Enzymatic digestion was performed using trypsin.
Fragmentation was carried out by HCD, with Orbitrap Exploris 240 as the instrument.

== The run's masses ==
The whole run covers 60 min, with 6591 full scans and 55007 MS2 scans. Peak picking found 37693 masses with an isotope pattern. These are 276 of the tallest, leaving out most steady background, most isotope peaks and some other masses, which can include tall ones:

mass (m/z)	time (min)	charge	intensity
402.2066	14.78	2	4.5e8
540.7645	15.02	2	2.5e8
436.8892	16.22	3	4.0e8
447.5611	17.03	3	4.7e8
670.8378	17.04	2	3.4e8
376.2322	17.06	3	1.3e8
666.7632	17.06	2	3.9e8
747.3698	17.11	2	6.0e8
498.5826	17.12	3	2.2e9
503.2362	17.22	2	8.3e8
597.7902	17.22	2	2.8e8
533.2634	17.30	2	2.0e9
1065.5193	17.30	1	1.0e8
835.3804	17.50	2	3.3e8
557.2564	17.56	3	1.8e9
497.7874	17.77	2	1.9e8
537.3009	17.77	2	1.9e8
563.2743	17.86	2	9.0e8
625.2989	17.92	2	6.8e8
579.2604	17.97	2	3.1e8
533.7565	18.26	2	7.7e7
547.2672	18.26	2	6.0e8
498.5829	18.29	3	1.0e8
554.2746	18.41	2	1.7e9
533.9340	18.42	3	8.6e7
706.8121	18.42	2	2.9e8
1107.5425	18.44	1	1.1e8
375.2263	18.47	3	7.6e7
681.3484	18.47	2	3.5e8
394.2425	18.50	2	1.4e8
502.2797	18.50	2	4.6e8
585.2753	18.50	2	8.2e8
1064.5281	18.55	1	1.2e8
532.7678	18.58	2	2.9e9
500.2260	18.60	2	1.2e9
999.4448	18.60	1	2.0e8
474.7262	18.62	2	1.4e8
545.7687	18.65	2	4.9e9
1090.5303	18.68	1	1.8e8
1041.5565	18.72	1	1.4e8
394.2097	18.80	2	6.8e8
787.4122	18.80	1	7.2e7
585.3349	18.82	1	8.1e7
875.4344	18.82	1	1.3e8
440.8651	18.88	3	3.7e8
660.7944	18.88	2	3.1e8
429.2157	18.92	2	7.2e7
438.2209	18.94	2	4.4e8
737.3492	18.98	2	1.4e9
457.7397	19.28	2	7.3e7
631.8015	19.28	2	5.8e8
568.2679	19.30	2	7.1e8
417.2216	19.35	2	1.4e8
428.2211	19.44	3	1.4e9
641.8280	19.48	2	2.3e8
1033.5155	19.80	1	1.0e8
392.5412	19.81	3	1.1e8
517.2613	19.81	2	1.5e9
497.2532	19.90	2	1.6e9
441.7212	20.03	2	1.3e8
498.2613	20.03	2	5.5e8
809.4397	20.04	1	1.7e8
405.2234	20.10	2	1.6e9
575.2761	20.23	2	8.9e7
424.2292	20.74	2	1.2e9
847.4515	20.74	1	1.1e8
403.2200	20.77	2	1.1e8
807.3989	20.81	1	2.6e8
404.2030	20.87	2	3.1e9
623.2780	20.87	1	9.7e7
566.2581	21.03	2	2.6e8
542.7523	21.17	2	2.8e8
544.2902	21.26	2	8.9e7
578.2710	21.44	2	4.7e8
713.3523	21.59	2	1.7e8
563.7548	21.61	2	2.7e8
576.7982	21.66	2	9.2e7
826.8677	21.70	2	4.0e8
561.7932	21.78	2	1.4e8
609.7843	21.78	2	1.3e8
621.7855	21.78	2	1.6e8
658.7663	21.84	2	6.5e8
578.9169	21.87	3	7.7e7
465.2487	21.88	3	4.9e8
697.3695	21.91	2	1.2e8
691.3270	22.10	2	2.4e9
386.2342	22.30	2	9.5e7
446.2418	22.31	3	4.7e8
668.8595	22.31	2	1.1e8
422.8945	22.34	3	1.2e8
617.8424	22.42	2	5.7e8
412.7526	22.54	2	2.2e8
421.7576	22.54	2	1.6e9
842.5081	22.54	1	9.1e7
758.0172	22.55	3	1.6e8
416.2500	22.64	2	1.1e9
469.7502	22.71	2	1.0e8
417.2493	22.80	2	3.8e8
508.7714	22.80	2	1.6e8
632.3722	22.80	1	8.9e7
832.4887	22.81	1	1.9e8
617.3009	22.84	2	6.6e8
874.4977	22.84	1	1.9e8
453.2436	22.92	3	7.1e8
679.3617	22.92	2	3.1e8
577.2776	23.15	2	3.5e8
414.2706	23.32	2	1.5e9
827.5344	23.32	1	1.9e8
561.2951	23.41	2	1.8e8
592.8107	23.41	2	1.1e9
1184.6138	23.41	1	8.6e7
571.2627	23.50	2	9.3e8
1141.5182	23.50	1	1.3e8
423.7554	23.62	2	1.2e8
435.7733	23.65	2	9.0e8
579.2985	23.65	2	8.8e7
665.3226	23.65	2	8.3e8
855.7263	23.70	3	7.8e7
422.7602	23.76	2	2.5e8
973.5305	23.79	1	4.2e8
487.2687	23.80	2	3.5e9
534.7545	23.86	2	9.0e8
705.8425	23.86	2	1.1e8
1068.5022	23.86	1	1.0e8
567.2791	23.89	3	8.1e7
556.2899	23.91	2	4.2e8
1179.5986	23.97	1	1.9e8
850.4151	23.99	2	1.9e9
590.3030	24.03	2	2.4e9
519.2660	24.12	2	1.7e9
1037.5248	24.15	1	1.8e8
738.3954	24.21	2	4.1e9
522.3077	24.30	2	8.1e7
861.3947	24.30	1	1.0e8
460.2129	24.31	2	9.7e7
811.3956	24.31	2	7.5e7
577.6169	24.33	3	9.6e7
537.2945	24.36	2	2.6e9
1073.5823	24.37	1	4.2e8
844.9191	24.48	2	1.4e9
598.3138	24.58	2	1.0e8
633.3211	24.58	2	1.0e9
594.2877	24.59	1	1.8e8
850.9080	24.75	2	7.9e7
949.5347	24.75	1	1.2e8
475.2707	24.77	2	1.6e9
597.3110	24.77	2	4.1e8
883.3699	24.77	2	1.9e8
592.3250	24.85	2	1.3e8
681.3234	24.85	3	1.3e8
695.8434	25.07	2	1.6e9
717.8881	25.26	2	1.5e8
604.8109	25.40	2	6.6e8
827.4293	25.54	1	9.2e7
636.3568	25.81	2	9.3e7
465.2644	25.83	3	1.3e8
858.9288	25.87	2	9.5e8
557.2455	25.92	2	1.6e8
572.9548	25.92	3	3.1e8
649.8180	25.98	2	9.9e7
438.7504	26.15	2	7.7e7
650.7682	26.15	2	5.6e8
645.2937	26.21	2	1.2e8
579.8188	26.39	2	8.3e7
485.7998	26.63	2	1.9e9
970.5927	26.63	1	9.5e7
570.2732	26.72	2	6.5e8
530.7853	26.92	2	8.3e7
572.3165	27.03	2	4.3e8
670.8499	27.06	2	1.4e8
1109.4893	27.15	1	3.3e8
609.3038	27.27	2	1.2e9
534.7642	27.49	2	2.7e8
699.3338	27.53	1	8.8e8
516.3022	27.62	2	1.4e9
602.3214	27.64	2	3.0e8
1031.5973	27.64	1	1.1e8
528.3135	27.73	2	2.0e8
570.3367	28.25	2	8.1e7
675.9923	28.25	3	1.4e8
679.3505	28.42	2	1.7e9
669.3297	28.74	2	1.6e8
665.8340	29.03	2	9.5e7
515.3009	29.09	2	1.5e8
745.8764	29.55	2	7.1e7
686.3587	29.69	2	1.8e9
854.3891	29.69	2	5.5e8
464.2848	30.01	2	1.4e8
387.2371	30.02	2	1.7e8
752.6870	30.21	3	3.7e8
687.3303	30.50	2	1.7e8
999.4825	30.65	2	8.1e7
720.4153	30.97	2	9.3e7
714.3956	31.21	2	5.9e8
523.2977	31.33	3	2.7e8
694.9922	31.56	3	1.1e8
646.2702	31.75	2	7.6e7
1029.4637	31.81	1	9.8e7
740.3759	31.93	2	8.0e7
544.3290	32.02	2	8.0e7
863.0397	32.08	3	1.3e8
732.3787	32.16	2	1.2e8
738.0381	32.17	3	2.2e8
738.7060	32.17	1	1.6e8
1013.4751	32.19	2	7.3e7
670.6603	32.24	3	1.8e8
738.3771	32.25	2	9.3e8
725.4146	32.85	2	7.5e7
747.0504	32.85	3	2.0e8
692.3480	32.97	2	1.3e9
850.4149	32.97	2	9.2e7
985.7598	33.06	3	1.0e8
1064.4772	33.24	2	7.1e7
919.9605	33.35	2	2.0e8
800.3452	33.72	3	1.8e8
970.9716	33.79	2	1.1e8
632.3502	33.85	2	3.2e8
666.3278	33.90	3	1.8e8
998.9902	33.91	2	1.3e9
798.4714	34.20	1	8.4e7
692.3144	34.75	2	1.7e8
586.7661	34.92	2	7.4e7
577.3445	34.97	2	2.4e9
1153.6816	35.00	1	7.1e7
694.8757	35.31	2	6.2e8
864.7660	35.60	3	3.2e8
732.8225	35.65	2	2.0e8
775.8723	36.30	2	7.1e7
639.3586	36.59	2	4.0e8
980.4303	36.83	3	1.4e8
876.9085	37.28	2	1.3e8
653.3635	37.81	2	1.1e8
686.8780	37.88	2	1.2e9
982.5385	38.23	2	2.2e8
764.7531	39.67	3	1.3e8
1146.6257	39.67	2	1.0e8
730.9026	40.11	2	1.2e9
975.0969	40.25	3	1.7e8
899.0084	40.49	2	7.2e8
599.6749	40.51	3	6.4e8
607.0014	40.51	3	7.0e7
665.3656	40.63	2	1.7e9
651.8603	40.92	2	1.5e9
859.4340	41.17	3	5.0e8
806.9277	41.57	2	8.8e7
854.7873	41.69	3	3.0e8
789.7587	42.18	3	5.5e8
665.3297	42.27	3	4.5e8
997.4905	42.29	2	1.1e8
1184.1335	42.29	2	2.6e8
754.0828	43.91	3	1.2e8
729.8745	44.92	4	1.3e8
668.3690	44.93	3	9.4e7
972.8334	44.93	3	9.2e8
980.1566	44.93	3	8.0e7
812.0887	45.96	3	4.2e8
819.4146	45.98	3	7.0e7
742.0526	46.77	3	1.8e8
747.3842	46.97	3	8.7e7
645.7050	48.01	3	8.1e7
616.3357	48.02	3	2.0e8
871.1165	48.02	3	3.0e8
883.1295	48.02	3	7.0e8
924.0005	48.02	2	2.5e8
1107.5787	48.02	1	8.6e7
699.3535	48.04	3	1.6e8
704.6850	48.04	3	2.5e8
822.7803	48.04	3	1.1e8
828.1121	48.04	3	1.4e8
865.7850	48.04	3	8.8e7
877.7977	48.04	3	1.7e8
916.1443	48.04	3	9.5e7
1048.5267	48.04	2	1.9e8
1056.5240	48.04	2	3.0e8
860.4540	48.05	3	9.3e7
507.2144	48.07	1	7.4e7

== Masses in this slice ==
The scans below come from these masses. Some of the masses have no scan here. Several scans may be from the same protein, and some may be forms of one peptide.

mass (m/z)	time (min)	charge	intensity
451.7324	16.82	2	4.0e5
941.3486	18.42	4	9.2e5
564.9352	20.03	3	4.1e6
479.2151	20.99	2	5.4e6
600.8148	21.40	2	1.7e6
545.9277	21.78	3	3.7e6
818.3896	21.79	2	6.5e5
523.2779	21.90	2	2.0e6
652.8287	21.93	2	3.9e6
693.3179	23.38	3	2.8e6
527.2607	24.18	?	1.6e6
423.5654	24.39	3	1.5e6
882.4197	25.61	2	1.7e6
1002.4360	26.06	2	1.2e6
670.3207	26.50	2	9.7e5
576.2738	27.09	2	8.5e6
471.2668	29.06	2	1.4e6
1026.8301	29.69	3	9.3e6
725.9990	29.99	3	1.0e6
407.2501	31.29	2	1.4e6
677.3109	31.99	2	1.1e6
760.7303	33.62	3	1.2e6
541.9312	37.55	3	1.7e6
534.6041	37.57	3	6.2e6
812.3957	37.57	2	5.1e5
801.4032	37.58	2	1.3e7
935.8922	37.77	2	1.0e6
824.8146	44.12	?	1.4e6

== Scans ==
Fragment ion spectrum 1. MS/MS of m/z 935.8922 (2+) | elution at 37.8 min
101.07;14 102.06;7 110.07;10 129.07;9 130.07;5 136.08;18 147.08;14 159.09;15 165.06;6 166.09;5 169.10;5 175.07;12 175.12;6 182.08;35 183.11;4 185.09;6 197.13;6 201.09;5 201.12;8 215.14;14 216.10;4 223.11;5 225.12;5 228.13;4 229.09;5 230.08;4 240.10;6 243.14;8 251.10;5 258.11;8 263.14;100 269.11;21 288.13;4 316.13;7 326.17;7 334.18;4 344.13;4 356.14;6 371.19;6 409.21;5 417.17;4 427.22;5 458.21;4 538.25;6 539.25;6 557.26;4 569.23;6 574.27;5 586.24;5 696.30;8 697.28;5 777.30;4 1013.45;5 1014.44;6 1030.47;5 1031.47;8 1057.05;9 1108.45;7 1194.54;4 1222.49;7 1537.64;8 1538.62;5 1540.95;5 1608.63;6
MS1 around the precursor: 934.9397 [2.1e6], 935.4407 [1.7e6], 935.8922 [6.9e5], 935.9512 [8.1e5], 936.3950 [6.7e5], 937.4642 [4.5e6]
Rank 1: WETYFDHENTVDAPF
ID confidence: 0.90
Peaks accounted for:
  166.09 y1
  263.14 y2
  334.18 y3
  316.13 b2
  417.17 b3
  1108.45 b8
  1222.49 b9
  1537.64 b12
  1608.63 b13
  1538.62 y13-17
  288.13 a2
  102.06 immonium E
  110.07 immonium H
  136.08 immonium Y
  159.09 immonium W

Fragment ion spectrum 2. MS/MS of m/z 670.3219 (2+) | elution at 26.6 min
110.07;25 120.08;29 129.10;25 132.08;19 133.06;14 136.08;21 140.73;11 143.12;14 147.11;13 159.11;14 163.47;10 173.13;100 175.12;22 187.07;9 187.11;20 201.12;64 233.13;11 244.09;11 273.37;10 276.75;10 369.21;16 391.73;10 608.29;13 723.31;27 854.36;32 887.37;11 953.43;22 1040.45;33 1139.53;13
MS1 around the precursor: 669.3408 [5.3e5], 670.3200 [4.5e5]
Rank 1: SIVSVMDSDTTGK
ID confidence: 0.99
Peaks accounted for:
  147.11 y1
  608.29 y6
  723.31 y7
  854.36 y8
  953.43 y9
  1040.45 y10
  1139.53 y11
  201.12 b2
  129.10 y1-18
  187.11 y2-17
  369.21 b4-18
  173.13 a2

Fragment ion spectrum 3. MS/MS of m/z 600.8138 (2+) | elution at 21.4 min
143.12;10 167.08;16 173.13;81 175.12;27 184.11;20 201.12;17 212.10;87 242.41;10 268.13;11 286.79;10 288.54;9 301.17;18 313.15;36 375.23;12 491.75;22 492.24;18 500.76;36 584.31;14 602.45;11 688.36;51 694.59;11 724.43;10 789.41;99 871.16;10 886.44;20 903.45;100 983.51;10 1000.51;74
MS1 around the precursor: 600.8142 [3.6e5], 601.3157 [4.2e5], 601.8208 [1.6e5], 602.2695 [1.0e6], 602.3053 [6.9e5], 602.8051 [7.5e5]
Rank 1: SLPNTSPEISR
ID confidence: 0.99
Peaks accounted for:
  175.12 y1
  375.23 y3
  301.17 y5(2+)
  688.36 y6
  789.41 y7
  903.45 y8
  1000.51 y9
  500.76 y9(2+)
  201.12 b2
  584.31 y5-17
  886.44 y8-17
  491.75 y9-18(2+)
  492.24 y9-17(2+)
  173.13 a2
  184.11 internal PN-28
  212.10 internal PN
  313.15 internal PNT

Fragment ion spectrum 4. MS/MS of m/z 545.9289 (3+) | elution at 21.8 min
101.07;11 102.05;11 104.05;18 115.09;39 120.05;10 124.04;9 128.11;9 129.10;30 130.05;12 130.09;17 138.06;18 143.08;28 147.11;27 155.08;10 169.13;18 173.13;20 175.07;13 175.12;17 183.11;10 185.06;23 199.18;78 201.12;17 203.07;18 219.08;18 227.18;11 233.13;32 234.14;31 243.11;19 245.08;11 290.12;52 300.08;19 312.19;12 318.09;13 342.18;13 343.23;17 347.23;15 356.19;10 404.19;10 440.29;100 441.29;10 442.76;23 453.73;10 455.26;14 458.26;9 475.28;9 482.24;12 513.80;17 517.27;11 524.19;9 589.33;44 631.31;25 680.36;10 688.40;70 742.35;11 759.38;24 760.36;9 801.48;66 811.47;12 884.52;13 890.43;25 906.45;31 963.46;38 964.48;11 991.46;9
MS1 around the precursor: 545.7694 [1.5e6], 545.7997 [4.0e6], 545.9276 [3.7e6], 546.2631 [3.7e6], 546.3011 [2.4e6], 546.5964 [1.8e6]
Rank 1: IIDSDEGPECHPPVK
ID confidence: 0.99
Peaks accounted for:
  147.11 y1
  343.23 y3
  440.29 y4
  680.36 y6
  906.45 y8
  453.73 y8(2+)
  963.46 y9
  482.24 y9(2+)
  227.18 b2
  129.10 y1-18
  130.09 y1-17
  199.18 a2
  300.08 internal DSD-18
  318.09 internal DSD
  102.05 immonium E

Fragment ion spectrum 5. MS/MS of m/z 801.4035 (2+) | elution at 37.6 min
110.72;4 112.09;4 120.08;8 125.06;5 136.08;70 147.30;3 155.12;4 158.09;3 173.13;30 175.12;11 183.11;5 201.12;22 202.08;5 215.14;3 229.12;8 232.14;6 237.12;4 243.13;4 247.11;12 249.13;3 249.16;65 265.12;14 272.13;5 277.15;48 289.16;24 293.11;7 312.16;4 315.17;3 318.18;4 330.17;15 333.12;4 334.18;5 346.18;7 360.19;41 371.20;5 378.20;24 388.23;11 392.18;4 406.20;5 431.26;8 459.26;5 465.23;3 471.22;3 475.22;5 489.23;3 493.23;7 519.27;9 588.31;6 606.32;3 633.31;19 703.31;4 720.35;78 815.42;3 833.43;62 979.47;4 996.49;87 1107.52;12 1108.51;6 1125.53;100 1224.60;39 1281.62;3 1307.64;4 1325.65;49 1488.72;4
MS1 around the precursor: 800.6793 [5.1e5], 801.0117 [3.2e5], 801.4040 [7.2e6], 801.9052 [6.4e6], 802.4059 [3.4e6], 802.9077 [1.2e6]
Rank 1: LYTVEYLSNMVGGR
ID confidence: 0.99
Peaks accounted for:
  175.12 y1
  232.14 y2
  289.16 y3
  388.23 y4
  519.27 y5
  633.31 y6
  720.35 y7
  833.43 y8
  996.49 y9
  1125.53 y10
  1224.60 y11
  1325.65 y12
  1488.72 y13
  277.15 b2
  378.20 b3
  606.32 b5
  158.09 y1-17
  272.13 y3-17
  371.20 y4-17
  815.42 y8-18
  979.47 y9-17
  1107.52 y10-18
  1108.51 y10-17
  1307.64 y12-18
  360.19 b3-18
  459.26 b4-18
  588.31 b5-18
  249.16 a2
  173.13 internal TV-28
  183.11 internal TV-18
  201.12 internal TV
  202.08 internal SN
  229.12 internal VE
  237.12 internal YT-28
  247.11 internal YT-18
  265.12 internal YT
  293.11 internal EY
  312.16 internal TVE-18
  315.17 internal LSN
  330.17 internal TVE
  333.12 internal SNM
  392.18 internal VEY
  406.20 internal EYL
  493.23 internal YTVE
  112.09 immonium R-17
  136.08 immonium Y

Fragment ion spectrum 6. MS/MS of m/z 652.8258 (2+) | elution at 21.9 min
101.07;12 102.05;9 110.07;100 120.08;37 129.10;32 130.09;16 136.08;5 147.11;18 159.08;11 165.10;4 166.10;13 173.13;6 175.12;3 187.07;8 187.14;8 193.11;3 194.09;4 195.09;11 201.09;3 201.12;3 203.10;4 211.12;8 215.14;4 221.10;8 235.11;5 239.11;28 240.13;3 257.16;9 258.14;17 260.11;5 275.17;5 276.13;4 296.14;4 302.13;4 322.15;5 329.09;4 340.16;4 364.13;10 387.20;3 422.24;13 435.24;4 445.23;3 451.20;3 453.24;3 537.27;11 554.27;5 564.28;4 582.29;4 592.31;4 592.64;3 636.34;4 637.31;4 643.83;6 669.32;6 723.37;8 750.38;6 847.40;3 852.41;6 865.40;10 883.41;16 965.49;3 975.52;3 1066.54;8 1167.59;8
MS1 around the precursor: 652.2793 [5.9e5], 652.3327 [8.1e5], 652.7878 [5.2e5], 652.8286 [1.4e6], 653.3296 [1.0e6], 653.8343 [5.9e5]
Rank 1: HTTIESVDFQK
ID confidence: 0.99
Peaks accounted for:
  147.11 y1
  275.17 y2
  422.24 y3
  537.27 y4
  636.34 y5
  723.37 y6
  852.41 y7
  965.49 y8
  1066.54 y9
  1167.59 y10
  239.11 b2
  340.16 b3
  453.24 b4
  582.29 b5
  669.32 b6
  883.41 b8
  129.10 y1-18
  130.09 y1-17
  258.14 y2-17
  221.10 b2-18
  322.15 b3-18
  435.24 b4-18
  564.28 b5-18
  750.38 b7-18
  865.40 b8-18
  211.12 a2
  643.83 p-18(2+)
  187.14 internal TI-28
  203.10 internal TT
  215.14 internal TI
  276.13 internal FQ
  302.13 internal SVD
  445.23 internal TTIE
  101.07 immonium Q
  102.05 immonium E
  110.07 immonium H
  120.08 immonium F

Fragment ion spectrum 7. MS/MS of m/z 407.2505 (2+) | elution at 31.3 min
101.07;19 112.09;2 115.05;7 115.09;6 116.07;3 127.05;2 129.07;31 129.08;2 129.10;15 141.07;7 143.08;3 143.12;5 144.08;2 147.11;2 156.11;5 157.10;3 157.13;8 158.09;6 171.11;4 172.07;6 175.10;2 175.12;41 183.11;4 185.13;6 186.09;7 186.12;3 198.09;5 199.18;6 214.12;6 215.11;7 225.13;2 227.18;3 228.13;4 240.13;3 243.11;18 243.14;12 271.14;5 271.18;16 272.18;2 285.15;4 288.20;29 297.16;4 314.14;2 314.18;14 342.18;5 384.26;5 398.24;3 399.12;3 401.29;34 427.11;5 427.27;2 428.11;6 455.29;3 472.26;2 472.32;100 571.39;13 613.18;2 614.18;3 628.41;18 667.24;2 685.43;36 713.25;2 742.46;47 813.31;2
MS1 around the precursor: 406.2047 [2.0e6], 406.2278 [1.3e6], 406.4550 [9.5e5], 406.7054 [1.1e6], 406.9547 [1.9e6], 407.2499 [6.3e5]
Rank 1: GAAAAALLR
ID confidence: 0.90
Peaks accounted for:
  175.12 y1
  288.20 y2
  401.29 y3
  472.32 y4
  685.43 y7
  129.07 b2
  271.14 b4
  342.18 b5
  158.09 y1-17
  271.18 y2-17
  384.26 y3-17
  455.29 y4-17
  101.07 a2
  243.14 a4
  314.18 a5
  115.09 internal AA-28
  143.08 internal AA
  157.13 internal AL-28
  185.13 internal AL
  199.18 internal LL-28
  214.12 internal AAA
  227.18 internal LL
  285.15 internal AAAA
  112.09 immonium R-17

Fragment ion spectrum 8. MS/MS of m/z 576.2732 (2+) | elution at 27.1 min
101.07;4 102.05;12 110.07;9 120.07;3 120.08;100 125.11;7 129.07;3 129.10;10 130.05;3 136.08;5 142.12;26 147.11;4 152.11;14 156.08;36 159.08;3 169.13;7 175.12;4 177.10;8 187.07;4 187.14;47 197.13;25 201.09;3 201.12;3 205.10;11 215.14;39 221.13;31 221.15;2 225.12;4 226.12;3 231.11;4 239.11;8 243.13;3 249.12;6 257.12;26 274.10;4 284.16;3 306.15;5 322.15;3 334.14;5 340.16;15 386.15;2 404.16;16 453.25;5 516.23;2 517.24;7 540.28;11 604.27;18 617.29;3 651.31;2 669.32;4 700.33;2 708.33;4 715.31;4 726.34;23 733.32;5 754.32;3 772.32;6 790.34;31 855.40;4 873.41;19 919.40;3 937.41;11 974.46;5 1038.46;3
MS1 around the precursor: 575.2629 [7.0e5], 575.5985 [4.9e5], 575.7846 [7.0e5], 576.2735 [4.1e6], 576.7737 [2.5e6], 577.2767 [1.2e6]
Rank 1: LTFGESLM[Oxidation]TH
ID confidence: 0.99
Peaks accounted for:
  156.08 y1
  257.12 y2
  404.16 y3
  517.24 y4
  604.27 y5
  733.32 y6
  790.34 y7
  937.41 y8
  1038.46 y9
  215.14 b2
  239.11 y2-18
  340.16 y3-64
  386.15 y3-18
  453.25 y4-64
  540.28 y5-64
  669.32 y6-64
  715.31 y6-18
  726.34 y7-64
  772.32 y7-18
  873.41 y8-64
  919.40 y8-18
  974.46 y9-64
  197.13 b2-18
  617.29 b6-18
  187.14 a2
  159.08 internal GE-28
  177.10 internal FG-28
  187.07 internal GE
  201.12 internal SL
  205.10 internal FG
  221.13 internal TF-28
  231.11 internal TF-18
  249.12 internal TF
  274.10 internal GES
  306.15 internal TFG
  334.14 internal FGE
  102.05 immonium E
  110.07 immonium H
  120.08 immonium F

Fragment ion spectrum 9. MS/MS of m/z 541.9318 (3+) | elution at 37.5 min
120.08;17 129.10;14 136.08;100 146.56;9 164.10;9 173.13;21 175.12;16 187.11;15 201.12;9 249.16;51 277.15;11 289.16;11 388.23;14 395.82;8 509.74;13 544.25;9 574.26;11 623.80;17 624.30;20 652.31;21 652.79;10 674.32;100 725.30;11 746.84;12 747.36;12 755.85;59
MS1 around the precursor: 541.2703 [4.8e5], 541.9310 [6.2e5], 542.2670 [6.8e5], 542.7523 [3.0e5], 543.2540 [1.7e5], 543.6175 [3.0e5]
Compared with scan 5, the neutral mass is about 21.98 Da heavier. The peaks in common include scan 5's b2, y1, y3 and y4.
Rank 1: LYTVEYLSNMVGGR and a sodium ion in place of a proton (+21.982 Da), position not fixed by the fragments
ID confidence: 0.90
Peaks accounted for:
  175.12 y1
  289.16 y3
  388.23 y4
  574.26 y10(2+)
  623.80 y11(2+)
  674.32 y12(2+)
  755.85 y13(2+)
  277.15 b2
  746.84 y13-18(2+)
  249.16 a2
  173.13 internal TV-28
  201.12 internal TV
  136.08 immonium Y
  624.30 y11(2+) 13C

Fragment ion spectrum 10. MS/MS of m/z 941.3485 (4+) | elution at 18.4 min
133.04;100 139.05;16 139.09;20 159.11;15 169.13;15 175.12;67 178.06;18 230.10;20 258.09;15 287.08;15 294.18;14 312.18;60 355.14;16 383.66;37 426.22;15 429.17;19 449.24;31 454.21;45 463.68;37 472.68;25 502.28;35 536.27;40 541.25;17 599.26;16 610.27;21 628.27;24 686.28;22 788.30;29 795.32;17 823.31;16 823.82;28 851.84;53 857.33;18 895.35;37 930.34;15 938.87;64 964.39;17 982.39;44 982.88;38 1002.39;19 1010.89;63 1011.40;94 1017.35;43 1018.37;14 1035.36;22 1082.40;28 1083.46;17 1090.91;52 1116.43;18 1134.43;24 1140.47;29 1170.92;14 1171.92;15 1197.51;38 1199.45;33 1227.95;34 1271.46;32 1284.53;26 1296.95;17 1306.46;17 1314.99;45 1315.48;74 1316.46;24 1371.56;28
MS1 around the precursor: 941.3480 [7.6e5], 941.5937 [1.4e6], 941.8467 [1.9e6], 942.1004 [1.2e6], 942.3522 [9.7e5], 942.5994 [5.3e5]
Rank 1: C[Carbamidomethyl]PPVSSC[Carbamidomethyl]C[Carbamidomethyl]SVSSGGC[Carbamidomethyl]C[Carbamidomethyl]GSSSGGGC[Carbamidomethyl]SSGGGGC[Carbamidomethyl]C[Carbamidomethyl]LSHHR
ID confidence: 0.80
Lower-ranked matches: PC[Carbamidomethyl]PVSSC[Carbamidomethyl]C[Carbamidomethyl]SVSSGGC[Carbamidomethyl]C[Carbamidomethyl]GSSSGGGC[Carbamidomethyl]SSGGGGC[Carbamidomethyl]C[Carbamidomethyl]LSHHR (0.15)
Two adjacent residues could be the other way round.
Peaks accounted for, taking the likeliest candidate:
  175.12 y1
  312.18 y2
  449.24 y3
  536.27 y4
  1083.46 y9
  1140.47 y10
  1197.51 y11
  599.26 y11(2+)
  1284.53 y12
  1371.56 y13
  686.28 y13(2+)
  823.31 y16(2+)
  851.84 y17(2+)
  895.35 y18(2+)
  938.87 y19(2+)
  982.39 y20(2+)
  1010.89 y21(2+)
  1090.91 y22(2+)
  1170.92 y23(2+)
  1199.45 y24(2+)
  1227.95 y25(2+)
  1271.46 y26(2+)
  1314.99 y27(2+)
  258.09 b2
  355.14 b3
  454.21 b4
  541.25 b5
  628.27 b6
  788.30 b7
  1035.36 b9
  1134.43 b10
  1002.39 y21-17(2+)
  1082.40 y22-17(2+)
  1306.46 y27-17(2+)
  610.27 b6-18
  930.34 b8-18
  1017.35 b9-18
  1116.43 b10-18
  133.04 a1
  230.10 a2
  426.22 a4
  294.18 internal PPV
  1011.40 y21(2+) 13C

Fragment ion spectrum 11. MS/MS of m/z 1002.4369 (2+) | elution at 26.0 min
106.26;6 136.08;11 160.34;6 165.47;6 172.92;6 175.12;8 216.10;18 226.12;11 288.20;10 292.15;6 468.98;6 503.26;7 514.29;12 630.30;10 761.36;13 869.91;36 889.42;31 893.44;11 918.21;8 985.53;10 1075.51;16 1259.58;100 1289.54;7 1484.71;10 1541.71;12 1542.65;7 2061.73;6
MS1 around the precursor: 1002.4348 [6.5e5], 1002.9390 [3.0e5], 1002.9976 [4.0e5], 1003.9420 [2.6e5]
Rank 1: SQSC[Carbamidomethyl]GPQPSWGASC[Carbamidomethyl]PELR
ID confidence: 0.99
Peaks accounted for:
  175.12 y1
  288.20 y2
  514.29 y4
  761.36 y6
  889.42 y8
  1075.51 y9
  1259.58 y11
  630.30 y11(2+)
  1484.71 y13
  1541.71 y14
  216.10 b2
  226.12 internal PQ

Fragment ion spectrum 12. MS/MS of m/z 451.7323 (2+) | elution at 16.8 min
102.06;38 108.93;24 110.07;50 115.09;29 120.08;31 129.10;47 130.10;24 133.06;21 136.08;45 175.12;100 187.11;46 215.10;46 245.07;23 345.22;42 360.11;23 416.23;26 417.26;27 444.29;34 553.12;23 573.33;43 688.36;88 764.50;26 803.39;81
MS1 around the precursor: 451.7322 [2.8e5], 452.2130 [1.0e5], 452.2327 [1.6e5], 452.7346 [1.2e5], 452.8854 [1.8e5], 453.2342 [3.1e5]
Rank 1: VDDEVVAR
ID confidence: 0.99
Peaks accounted for:
  175.12 y1
  345.22 y3
  444.29 y4
  573.33 y5
  688.36 y6
  803.39 y7
  215.10 b2
  187.11 a2
  360.11 internal DDE
  102.06 immonium E

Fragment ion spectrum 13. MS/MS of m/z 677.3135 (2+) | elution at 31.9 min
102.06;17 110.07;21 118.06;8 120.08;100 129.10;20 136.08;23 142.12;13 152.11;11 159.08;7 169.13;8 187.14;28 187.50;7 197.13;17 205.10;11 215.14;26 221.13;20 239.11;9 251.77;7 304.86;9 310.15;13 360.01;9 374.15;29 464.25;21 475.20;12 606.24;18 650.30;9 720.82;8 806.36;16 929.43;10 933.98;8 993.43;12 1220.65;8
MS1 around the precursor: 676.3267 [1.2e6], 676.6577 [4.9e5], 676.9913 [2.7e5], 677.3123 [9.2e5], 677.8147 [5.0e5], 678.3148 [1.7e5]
Against scan 8, the neutral mass is about 202.08 Da heavier. The peaks in common include scan 8's b2. Moved by the same mass: that scan's y3 to 606.24 (y5 here), y5 to 806.36 (y7 here).
Rank 1: LTFGESLMTHAM[Oxidation]
ID confidence: 0.85
Lower-ranked matches: something else (0.15)
Peaks accounted for:
  374.15 y3
  475.20 y4
  606.24 y5
  806.36 y7
  215.14 b2
  310.15 y3-64
  197.13 b2-18
  187.14 a2
  205.10 internal FG
  102.06 immonium E
  110.07 immonium H
  120.08 immonium F

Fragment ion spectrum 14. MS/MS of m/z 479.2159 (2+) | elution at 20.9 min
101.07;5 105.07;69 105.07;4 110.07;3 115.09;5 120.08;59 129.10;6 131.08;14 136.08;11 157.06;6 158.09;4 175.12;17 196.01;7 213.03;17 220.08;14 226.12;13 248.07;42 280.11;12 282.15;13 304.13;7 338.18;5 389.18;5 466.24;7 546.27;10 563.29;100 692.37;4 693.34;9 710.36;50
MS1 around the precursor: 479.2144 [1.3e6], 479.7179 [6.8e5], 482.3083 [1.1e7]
Rank 1: SC[Carbamidomethyl]FPQYR
ID confidence: 0.99
Peaks accounted for:
  175.12 y1
  338.18 y2
  466.24 y3
  563.29 y4
  282.15 y4(2+)
  710.36 y5
  248.07 b2
  158.09 y1-17
  546.27 y4-17
  693.34 y5-17
  220.08 a2
  226.12 internal PQ
  389.18 internal PQY
  101.07 immonium Q
  120.08 immonium F
  136.08 immonium Y

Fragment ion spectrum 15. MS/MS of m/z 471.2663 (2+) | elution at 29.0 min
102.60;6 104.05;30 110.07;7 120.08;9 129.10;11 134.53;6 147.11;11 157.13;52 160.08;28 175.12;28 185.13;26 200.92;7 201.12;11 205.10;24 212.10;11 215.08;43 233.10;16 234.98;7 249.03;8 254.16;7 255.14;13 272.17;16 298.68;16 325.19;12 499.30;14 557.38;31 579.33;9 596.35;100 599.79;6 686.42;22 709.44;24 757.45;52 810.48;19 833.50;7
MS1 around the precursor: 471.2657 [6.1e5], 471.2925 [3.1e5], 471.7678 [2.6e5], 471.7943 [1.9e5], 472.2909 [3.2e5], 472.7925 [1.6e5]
Rank 1: MTLPNLPR
ID confidence: 0.99
Peaks accounted for:
  175.12 y1
  272.17 y2
  499.30 y4
  596.35 y5
  298.68 y5(2+)
  709.44 y6
  810.48 y7
  233.10 b2
  255.14 y2-17
  215.08 b2-18
  205.10 a2
  212.10 internal PN
  325.19 internal LPN
  104.05 immonium M

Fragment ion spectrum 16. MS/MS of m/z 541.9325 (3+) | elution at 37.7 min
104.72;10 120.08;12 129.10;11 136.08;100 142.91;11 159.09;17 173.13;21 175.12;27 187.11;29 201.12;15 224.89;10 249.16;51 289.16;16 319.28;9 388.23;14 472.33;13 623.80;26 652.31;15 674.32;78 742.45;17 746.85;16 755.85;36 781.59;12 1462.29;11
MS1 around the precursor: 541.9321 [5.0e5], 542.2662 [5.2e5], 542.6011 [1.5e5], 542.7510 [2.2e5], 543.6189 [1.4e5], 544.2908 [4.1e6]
Rank 1: LYTVEYLSNMVGGR + a sodium ion in place of a proton (+21.982 Da) (site open)
ID confidence: 0.40
Lower-ranked matches: something else (0.60)
Peaks accounted for:
  175.12 y1
  289.16 y3
  388.23 y4
  623.80 y11(2+)
  674.32 y12(2+)
  755.85 y13(2+)
  746.85 y13-18(2+)
  249.16 a2
  173.13 internal TV-28
  201.12 internal TV
  136.08 immonium Y

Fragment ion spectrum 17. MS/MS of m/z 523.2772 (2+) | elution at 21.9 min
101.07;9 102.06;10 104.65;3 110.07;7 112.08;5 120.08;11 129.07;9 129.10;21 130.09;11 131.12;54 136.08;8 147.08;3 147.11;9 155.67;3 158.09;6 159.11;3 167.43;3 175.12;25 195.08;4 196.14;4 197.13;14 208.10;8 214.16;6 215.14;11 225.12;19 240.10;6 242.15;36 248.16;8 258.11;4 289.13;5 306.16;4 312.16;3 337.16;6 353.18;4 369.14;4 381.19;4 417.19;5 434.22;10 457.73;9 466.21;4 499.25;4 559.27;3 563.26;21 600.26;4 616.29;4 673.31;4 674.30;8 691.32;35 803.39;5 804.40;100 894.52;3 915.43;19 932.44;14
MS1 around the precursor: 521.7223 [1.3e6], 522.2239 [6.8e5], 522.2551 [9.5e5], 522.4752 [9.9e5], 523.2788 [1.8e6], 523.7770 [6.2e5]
Rank 1: LQLQEQMR
ID confidence: 0.99
Peaks accounted for:
  175.12 y1
  306.16 y2
  434.22 y3
  563.26 y4
  691.32 y5
  804.40 y6
  242.15 b2
  158.09 y1-17
  289.13 y2-17
  417.19 y3-17
  673.31 y5-18
  674.30 y5-17
  337.16 y5-18(2+)
  915.43 y7-17
  457.73 y7-18(2+)
  225.12 b2-17
  214.16 a2
  499.25 internal QLQE
  101.07 immonium Q
  102.06 immonium E

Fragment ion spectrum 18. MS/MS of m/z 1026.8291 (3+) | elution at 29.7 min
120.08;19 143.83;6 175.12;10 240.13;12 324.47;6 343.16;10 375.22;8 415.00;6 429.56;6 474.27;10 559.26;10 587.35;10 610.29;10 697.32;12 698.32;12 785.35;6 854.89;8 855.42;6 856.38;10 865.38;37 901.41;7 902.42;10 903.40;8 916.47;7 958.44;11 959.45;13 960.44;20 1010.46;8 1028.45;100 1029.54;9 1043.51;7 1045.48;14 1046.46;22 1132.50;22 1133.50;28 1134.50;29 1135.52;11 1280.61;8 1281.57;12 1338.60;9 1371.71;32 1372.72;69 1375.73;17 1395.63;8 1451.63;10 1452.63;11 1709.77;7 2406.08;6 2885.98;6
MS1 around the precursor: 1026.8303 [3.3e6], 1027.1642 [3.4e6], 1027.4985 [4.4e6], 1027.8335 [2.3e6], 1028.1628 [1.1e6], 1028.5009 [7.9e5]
Rank 1: TPSTVTLNNNSAPANRANQNFDEM[Oxidation]EGIR via the M+1 peak
ID confidence: 0.55
Lower-ranked matches: TPSTVTLN[Deamidated]NNSAPANRANQNFDEM[Oxidation]EGIR (0.05); something else (0.40)
A deamidated peptide is hard to tell from a heavier isotope of the unmodified one.
Peaks accounted for, taking the likeliest candidate:
  175.12 y1
  474.27 y4
  865.38 y7
  1709.77 y14
  1132.50 y20(2+)
  855.42 b17(2+)
  1395.63 b26(2+)
  1280.61 b13-17
  120.08 immonium F

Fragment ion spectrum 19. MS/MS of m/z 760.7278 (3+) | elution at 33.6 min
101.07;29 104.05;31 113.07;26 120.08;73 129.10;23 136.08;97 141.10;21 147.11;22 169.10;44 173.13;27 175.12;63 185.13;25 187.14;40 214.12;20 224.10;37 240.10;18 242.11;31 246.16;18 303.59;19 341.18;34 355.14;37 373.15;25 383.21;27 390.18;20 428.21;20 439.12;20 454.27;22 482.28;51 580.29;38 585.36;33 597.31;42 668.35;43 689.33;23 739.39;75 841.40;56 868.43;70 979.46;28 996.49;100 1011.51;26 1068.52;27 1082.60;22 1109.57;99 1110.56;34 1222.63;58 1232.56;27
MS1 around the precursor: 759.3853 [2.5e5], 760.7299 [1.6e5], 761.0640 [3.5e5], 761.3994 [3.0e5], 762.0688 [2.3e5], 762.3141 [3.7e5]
Rank 1: RTMIQ[Deamidated]SPSGVILQEAADVHAR
ID confidence: 0.75
Lower-ranked matches: RTMIQSPSGVILQEAADVHAR via the M+1 peak (0.15)
A deamidated peptide is hard to tell from a heavier isotope of the unmodified one.
Peaks accounted for, taking the likeliest candidate:
  175.12 y1
  246.16 y2
  383.21 y3
  482.28 y4
  597.31 y5
  668.35 y6
  739.39 y7
  868.43 y8
  996.49 y9
  1109.57 y10
  580.29 y5-17
  979.46 y9-17
  224.10 internal PSG-18
  242.11 internal PSG
  341.18 internal PSGV
  454.27 internal PSGVI
  101.07 immonium Q
  104.05 immonium M

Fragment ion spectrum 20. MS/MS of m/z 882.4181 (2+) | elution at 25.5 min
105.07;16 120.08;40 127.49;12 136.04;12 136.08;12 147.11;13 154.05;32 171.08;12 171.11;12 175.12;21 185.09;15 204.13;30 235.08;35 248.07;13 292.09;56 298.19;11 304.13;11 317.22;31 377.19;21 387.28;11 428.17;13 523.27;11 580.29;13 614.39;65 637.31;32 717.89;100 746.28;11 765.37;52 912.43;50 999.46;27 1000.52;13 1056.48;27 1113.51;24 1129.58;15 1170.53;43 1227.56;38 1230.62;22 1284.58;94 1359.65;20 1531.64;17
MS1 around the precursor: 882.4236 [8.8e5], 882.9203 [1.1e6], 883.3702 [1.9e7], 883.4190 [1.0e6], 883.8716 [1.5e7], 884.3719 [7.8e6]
Rank 1: SM[Oxidation]GLETEEQEPSIIGK
ID confidence: 0.99
Peaks accounted for:
  147.11 y1
  204.13 y2
  317.22 y3
  614.39 y6
  1000.52 y9
  1129.58 y10
  1230.62 y11
  1359.65 y12
  235.08 b2
  292.09 b3
  171.08 b2-64

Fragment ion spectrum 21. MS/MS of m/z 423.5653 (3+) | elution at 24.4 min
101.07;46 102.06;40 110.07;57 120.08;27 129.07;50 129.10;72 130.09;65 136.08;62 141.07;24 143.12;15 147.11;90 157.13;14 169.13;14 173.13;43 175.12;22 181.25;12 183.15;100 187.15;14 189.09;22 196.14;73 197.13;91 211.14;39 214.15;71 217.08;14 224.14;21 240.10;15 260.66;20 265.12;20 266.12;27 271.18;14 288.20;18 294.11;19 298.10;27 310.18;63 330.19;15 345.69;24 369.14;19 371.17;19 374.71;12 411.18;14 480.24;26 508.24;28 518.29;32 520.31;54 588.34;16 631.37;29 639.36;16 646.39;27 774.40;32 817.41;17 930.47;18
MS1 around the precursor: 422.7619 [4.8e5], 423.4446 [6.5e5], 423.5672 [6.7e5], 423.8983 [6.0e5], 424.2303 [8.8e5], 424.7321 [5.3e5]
Rank 1: QLPLC[Carbamidomethyl]HPIYK
ID confidence: 0.99
Peaks accounted for:
  147.11 y1
  310.18 y2
  520.31 y4
  260.66 y4(2+)
  817.41 y6
  129.10 y1-18
  130.09 y1-17
  224.14 b2-18
  101.07 a1
  214.15 a2
  371.17 internal PLC[Carbamidomethyl]
  411.18 internal LC[Carbamidomethyl]H
  508.24 internal PLC[Carbamidomethyl]H
  110.07 immonium H
  136.08 immonium Y

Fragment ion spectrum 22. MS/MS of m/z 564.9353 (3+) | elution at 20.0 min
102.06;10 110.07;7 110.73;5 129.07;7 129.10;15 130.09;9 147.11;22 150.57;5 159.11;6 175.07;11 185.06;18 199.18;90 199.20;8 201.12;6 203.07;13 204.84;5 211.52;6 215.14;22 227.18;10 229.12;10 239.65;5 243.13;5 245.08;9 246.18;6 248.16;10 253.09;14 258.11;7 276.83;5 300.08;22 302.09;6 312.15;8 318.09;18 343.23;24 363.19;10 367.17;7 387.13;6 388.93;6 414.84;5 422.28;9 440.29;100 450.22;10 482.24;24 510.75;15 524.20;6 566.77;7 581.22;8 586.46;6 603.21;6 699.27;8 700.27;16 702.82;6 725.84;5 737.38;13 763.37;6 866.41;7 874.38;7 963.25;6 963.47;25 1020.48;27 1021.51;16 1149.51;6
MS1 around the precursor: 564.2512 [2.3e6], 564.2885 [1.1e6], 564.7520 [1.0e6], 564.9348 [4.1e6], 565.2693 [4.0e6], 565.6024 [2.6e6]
Against scan 4, the neutral mass is about 57.02 Da heavier. The peaks in common include that scan's b2, y1, y3 and y4. Moved by the same mass, divided by the ion's charge: that scan's y6 to 737.38, y8 to 963.47, y8(2+) to 482.24, y9 to 1020.48, y9(2+) to 510.75.
Rank 1: IIDSDEGPEC[Carbamidomethyl]HPPVK
ID confidence: 0.99
Peaks accounted for:
  147.11 y1
  246.18 y2
  343.23 y3
  440.29 y4
  737.38 y6
  866.41 y7
  963.47 y8
  482.24 y8(2+)
  1020.48 y9
  510.75 y9(2+)
  227.18 b2
  129.10 y1-18
  130.09 y1-17
  422.28 y4-18
  566.77 y10-17(2+)
  199.18 a2
  175.07 internal DS-28
  185.06 internal DS-18
  201.12 internal ID-28
  203.07 internal DS
  229.12 internal ID
  245.08 internal DE
  300.08 internal DSD-18
  318.09 internal DSD
  102.06 immonium E
  110.07 immonium H

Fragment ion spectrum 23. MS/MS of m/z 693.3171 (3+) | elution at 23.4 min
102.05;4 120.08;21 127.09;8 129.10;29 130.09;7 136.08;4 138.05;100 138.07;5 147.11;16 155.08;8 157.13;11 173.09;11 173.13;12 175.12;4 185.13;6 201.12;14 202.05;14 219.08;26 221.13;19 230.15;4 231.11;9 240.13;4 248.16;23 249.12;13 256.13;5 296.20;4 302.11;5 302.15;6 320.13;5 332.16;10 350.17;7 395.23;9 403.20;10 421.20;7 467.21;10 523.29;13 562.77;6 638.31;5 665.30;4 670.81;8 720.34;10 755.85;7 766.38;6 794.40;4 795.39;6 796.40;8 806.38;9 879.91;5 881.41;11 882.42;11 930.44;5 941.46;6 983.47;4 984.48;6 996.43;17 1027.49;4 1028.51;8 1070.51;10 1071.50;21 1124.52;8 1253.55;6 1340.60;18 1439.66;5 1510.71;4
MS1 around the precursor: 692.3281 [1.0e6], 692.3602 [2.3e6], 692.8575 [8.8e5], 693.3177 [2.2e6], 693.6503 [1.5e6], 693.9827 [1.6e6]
Rank 1: AM[Oxidation]TFTAVSEKDDQDGAFTK
ID confidence: 0.99
Peaks accounted for:
  147.11 y1
  248.16 y2
  395.23 y3
  523.29 y5
  638.31 y6
  766.38 y7
  881.41 y8
  996.43 y9
  1124.52 y10
  562.77 y10(2+)
  1253.55 y11
  1340.60 y12
  670.81 y12(2+)
  1439.66 y13
  720.34 y13(2+)
  1510.71 y14
  755.85 y14(2+)
  806.38 y15(2+)
  879.91 y16(2+)
  930.44 y17(2+)
  219.08 b2
  320.13 b3
  129.10 y1-18
  130.09 y1-17
  230.15 y2-18
  155.08 b2-64
  256.13 b3-64
  302.11 b3-18
  403.20 b4-64
  332.16 internal TFT-18
  350.17 internal TFT
  102.05 immonium E
  120.08 immonium F
  882.42 y8 13C

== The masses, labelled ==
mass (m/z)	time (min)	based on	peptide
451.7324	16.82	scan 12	VDDEVVAR
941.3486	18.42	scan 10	C[Carbamidomethyl]PPVSSC[Carbamidomethyl]C[Carbamidomethyl]SVSSGGC[Carbamidomethyl]C[Carbamidomethyl]GSSSGGGC[Carbamidomethyl]SSGGGGC[Carbamidomethyl]C[Carbamidomethyl]LSHHR (uncertain)
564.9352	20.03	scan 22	IIDSDEGPEC[Carbamidomethyl]HPPVK
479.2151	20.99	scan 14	SC[Carbamidomethyl]FPQYR
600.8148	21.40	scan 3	SLPNTSPEISR
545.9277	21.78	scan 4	IIDSDEGPECHPPVK
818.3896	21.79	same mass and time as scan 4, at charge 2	IIDSDEGPECHPPVK
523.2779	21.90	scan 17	LQLQEQMR
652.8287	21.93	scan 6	HTTIESVDFQK
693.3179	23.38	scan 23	AM[Oxidation]TFTAVSEKDDQDGAFTK
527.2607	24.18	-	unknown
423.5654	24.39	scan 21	QLPLC[Carbamidomethyl]HPIYK
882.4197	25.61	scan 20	SM[Oxidation]GLETEEQEPSIIGK
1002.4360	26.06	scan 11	SQSC[Carbamidomethyl]GPQPSWGASC[Carbamidomethyl]PELR
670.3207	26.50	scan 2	SIVSVMDSDTTGK
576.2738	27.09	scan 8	LTFGESLM[Oxidation]TH
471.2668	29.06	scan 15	MTLPNLPR
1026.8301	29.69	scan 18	TPSTVTLNNNSAPANRANQNFDEM[Oxidation]EGIR via the M+1 peak (uncertain)
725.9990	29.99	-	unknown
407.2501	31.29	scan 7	GAAAAALLR
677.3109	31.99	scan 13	LTFGESLMTHAM[Oxidation]
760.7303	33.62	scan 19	RTMIQ[Deamidated]SPSGVILQEAADVHAR (uncertain)
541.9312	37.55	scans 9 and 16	LYTVEYLSNMVGGR and a sodium ion in place of a proton (+21.982 Da), position not fixed by the fragments
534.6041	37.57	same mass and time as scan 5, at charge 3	LYTVEYLSNMVGGR
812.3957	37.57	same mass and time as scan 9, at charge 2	LYTVEYLSNMVGGR + a sodium ion in place of a proton (+21.982 Da) (site open)
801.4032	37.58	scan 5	LYTVEYLSNMVGGR
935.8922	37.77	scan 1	WETYFDHENTVDAPF
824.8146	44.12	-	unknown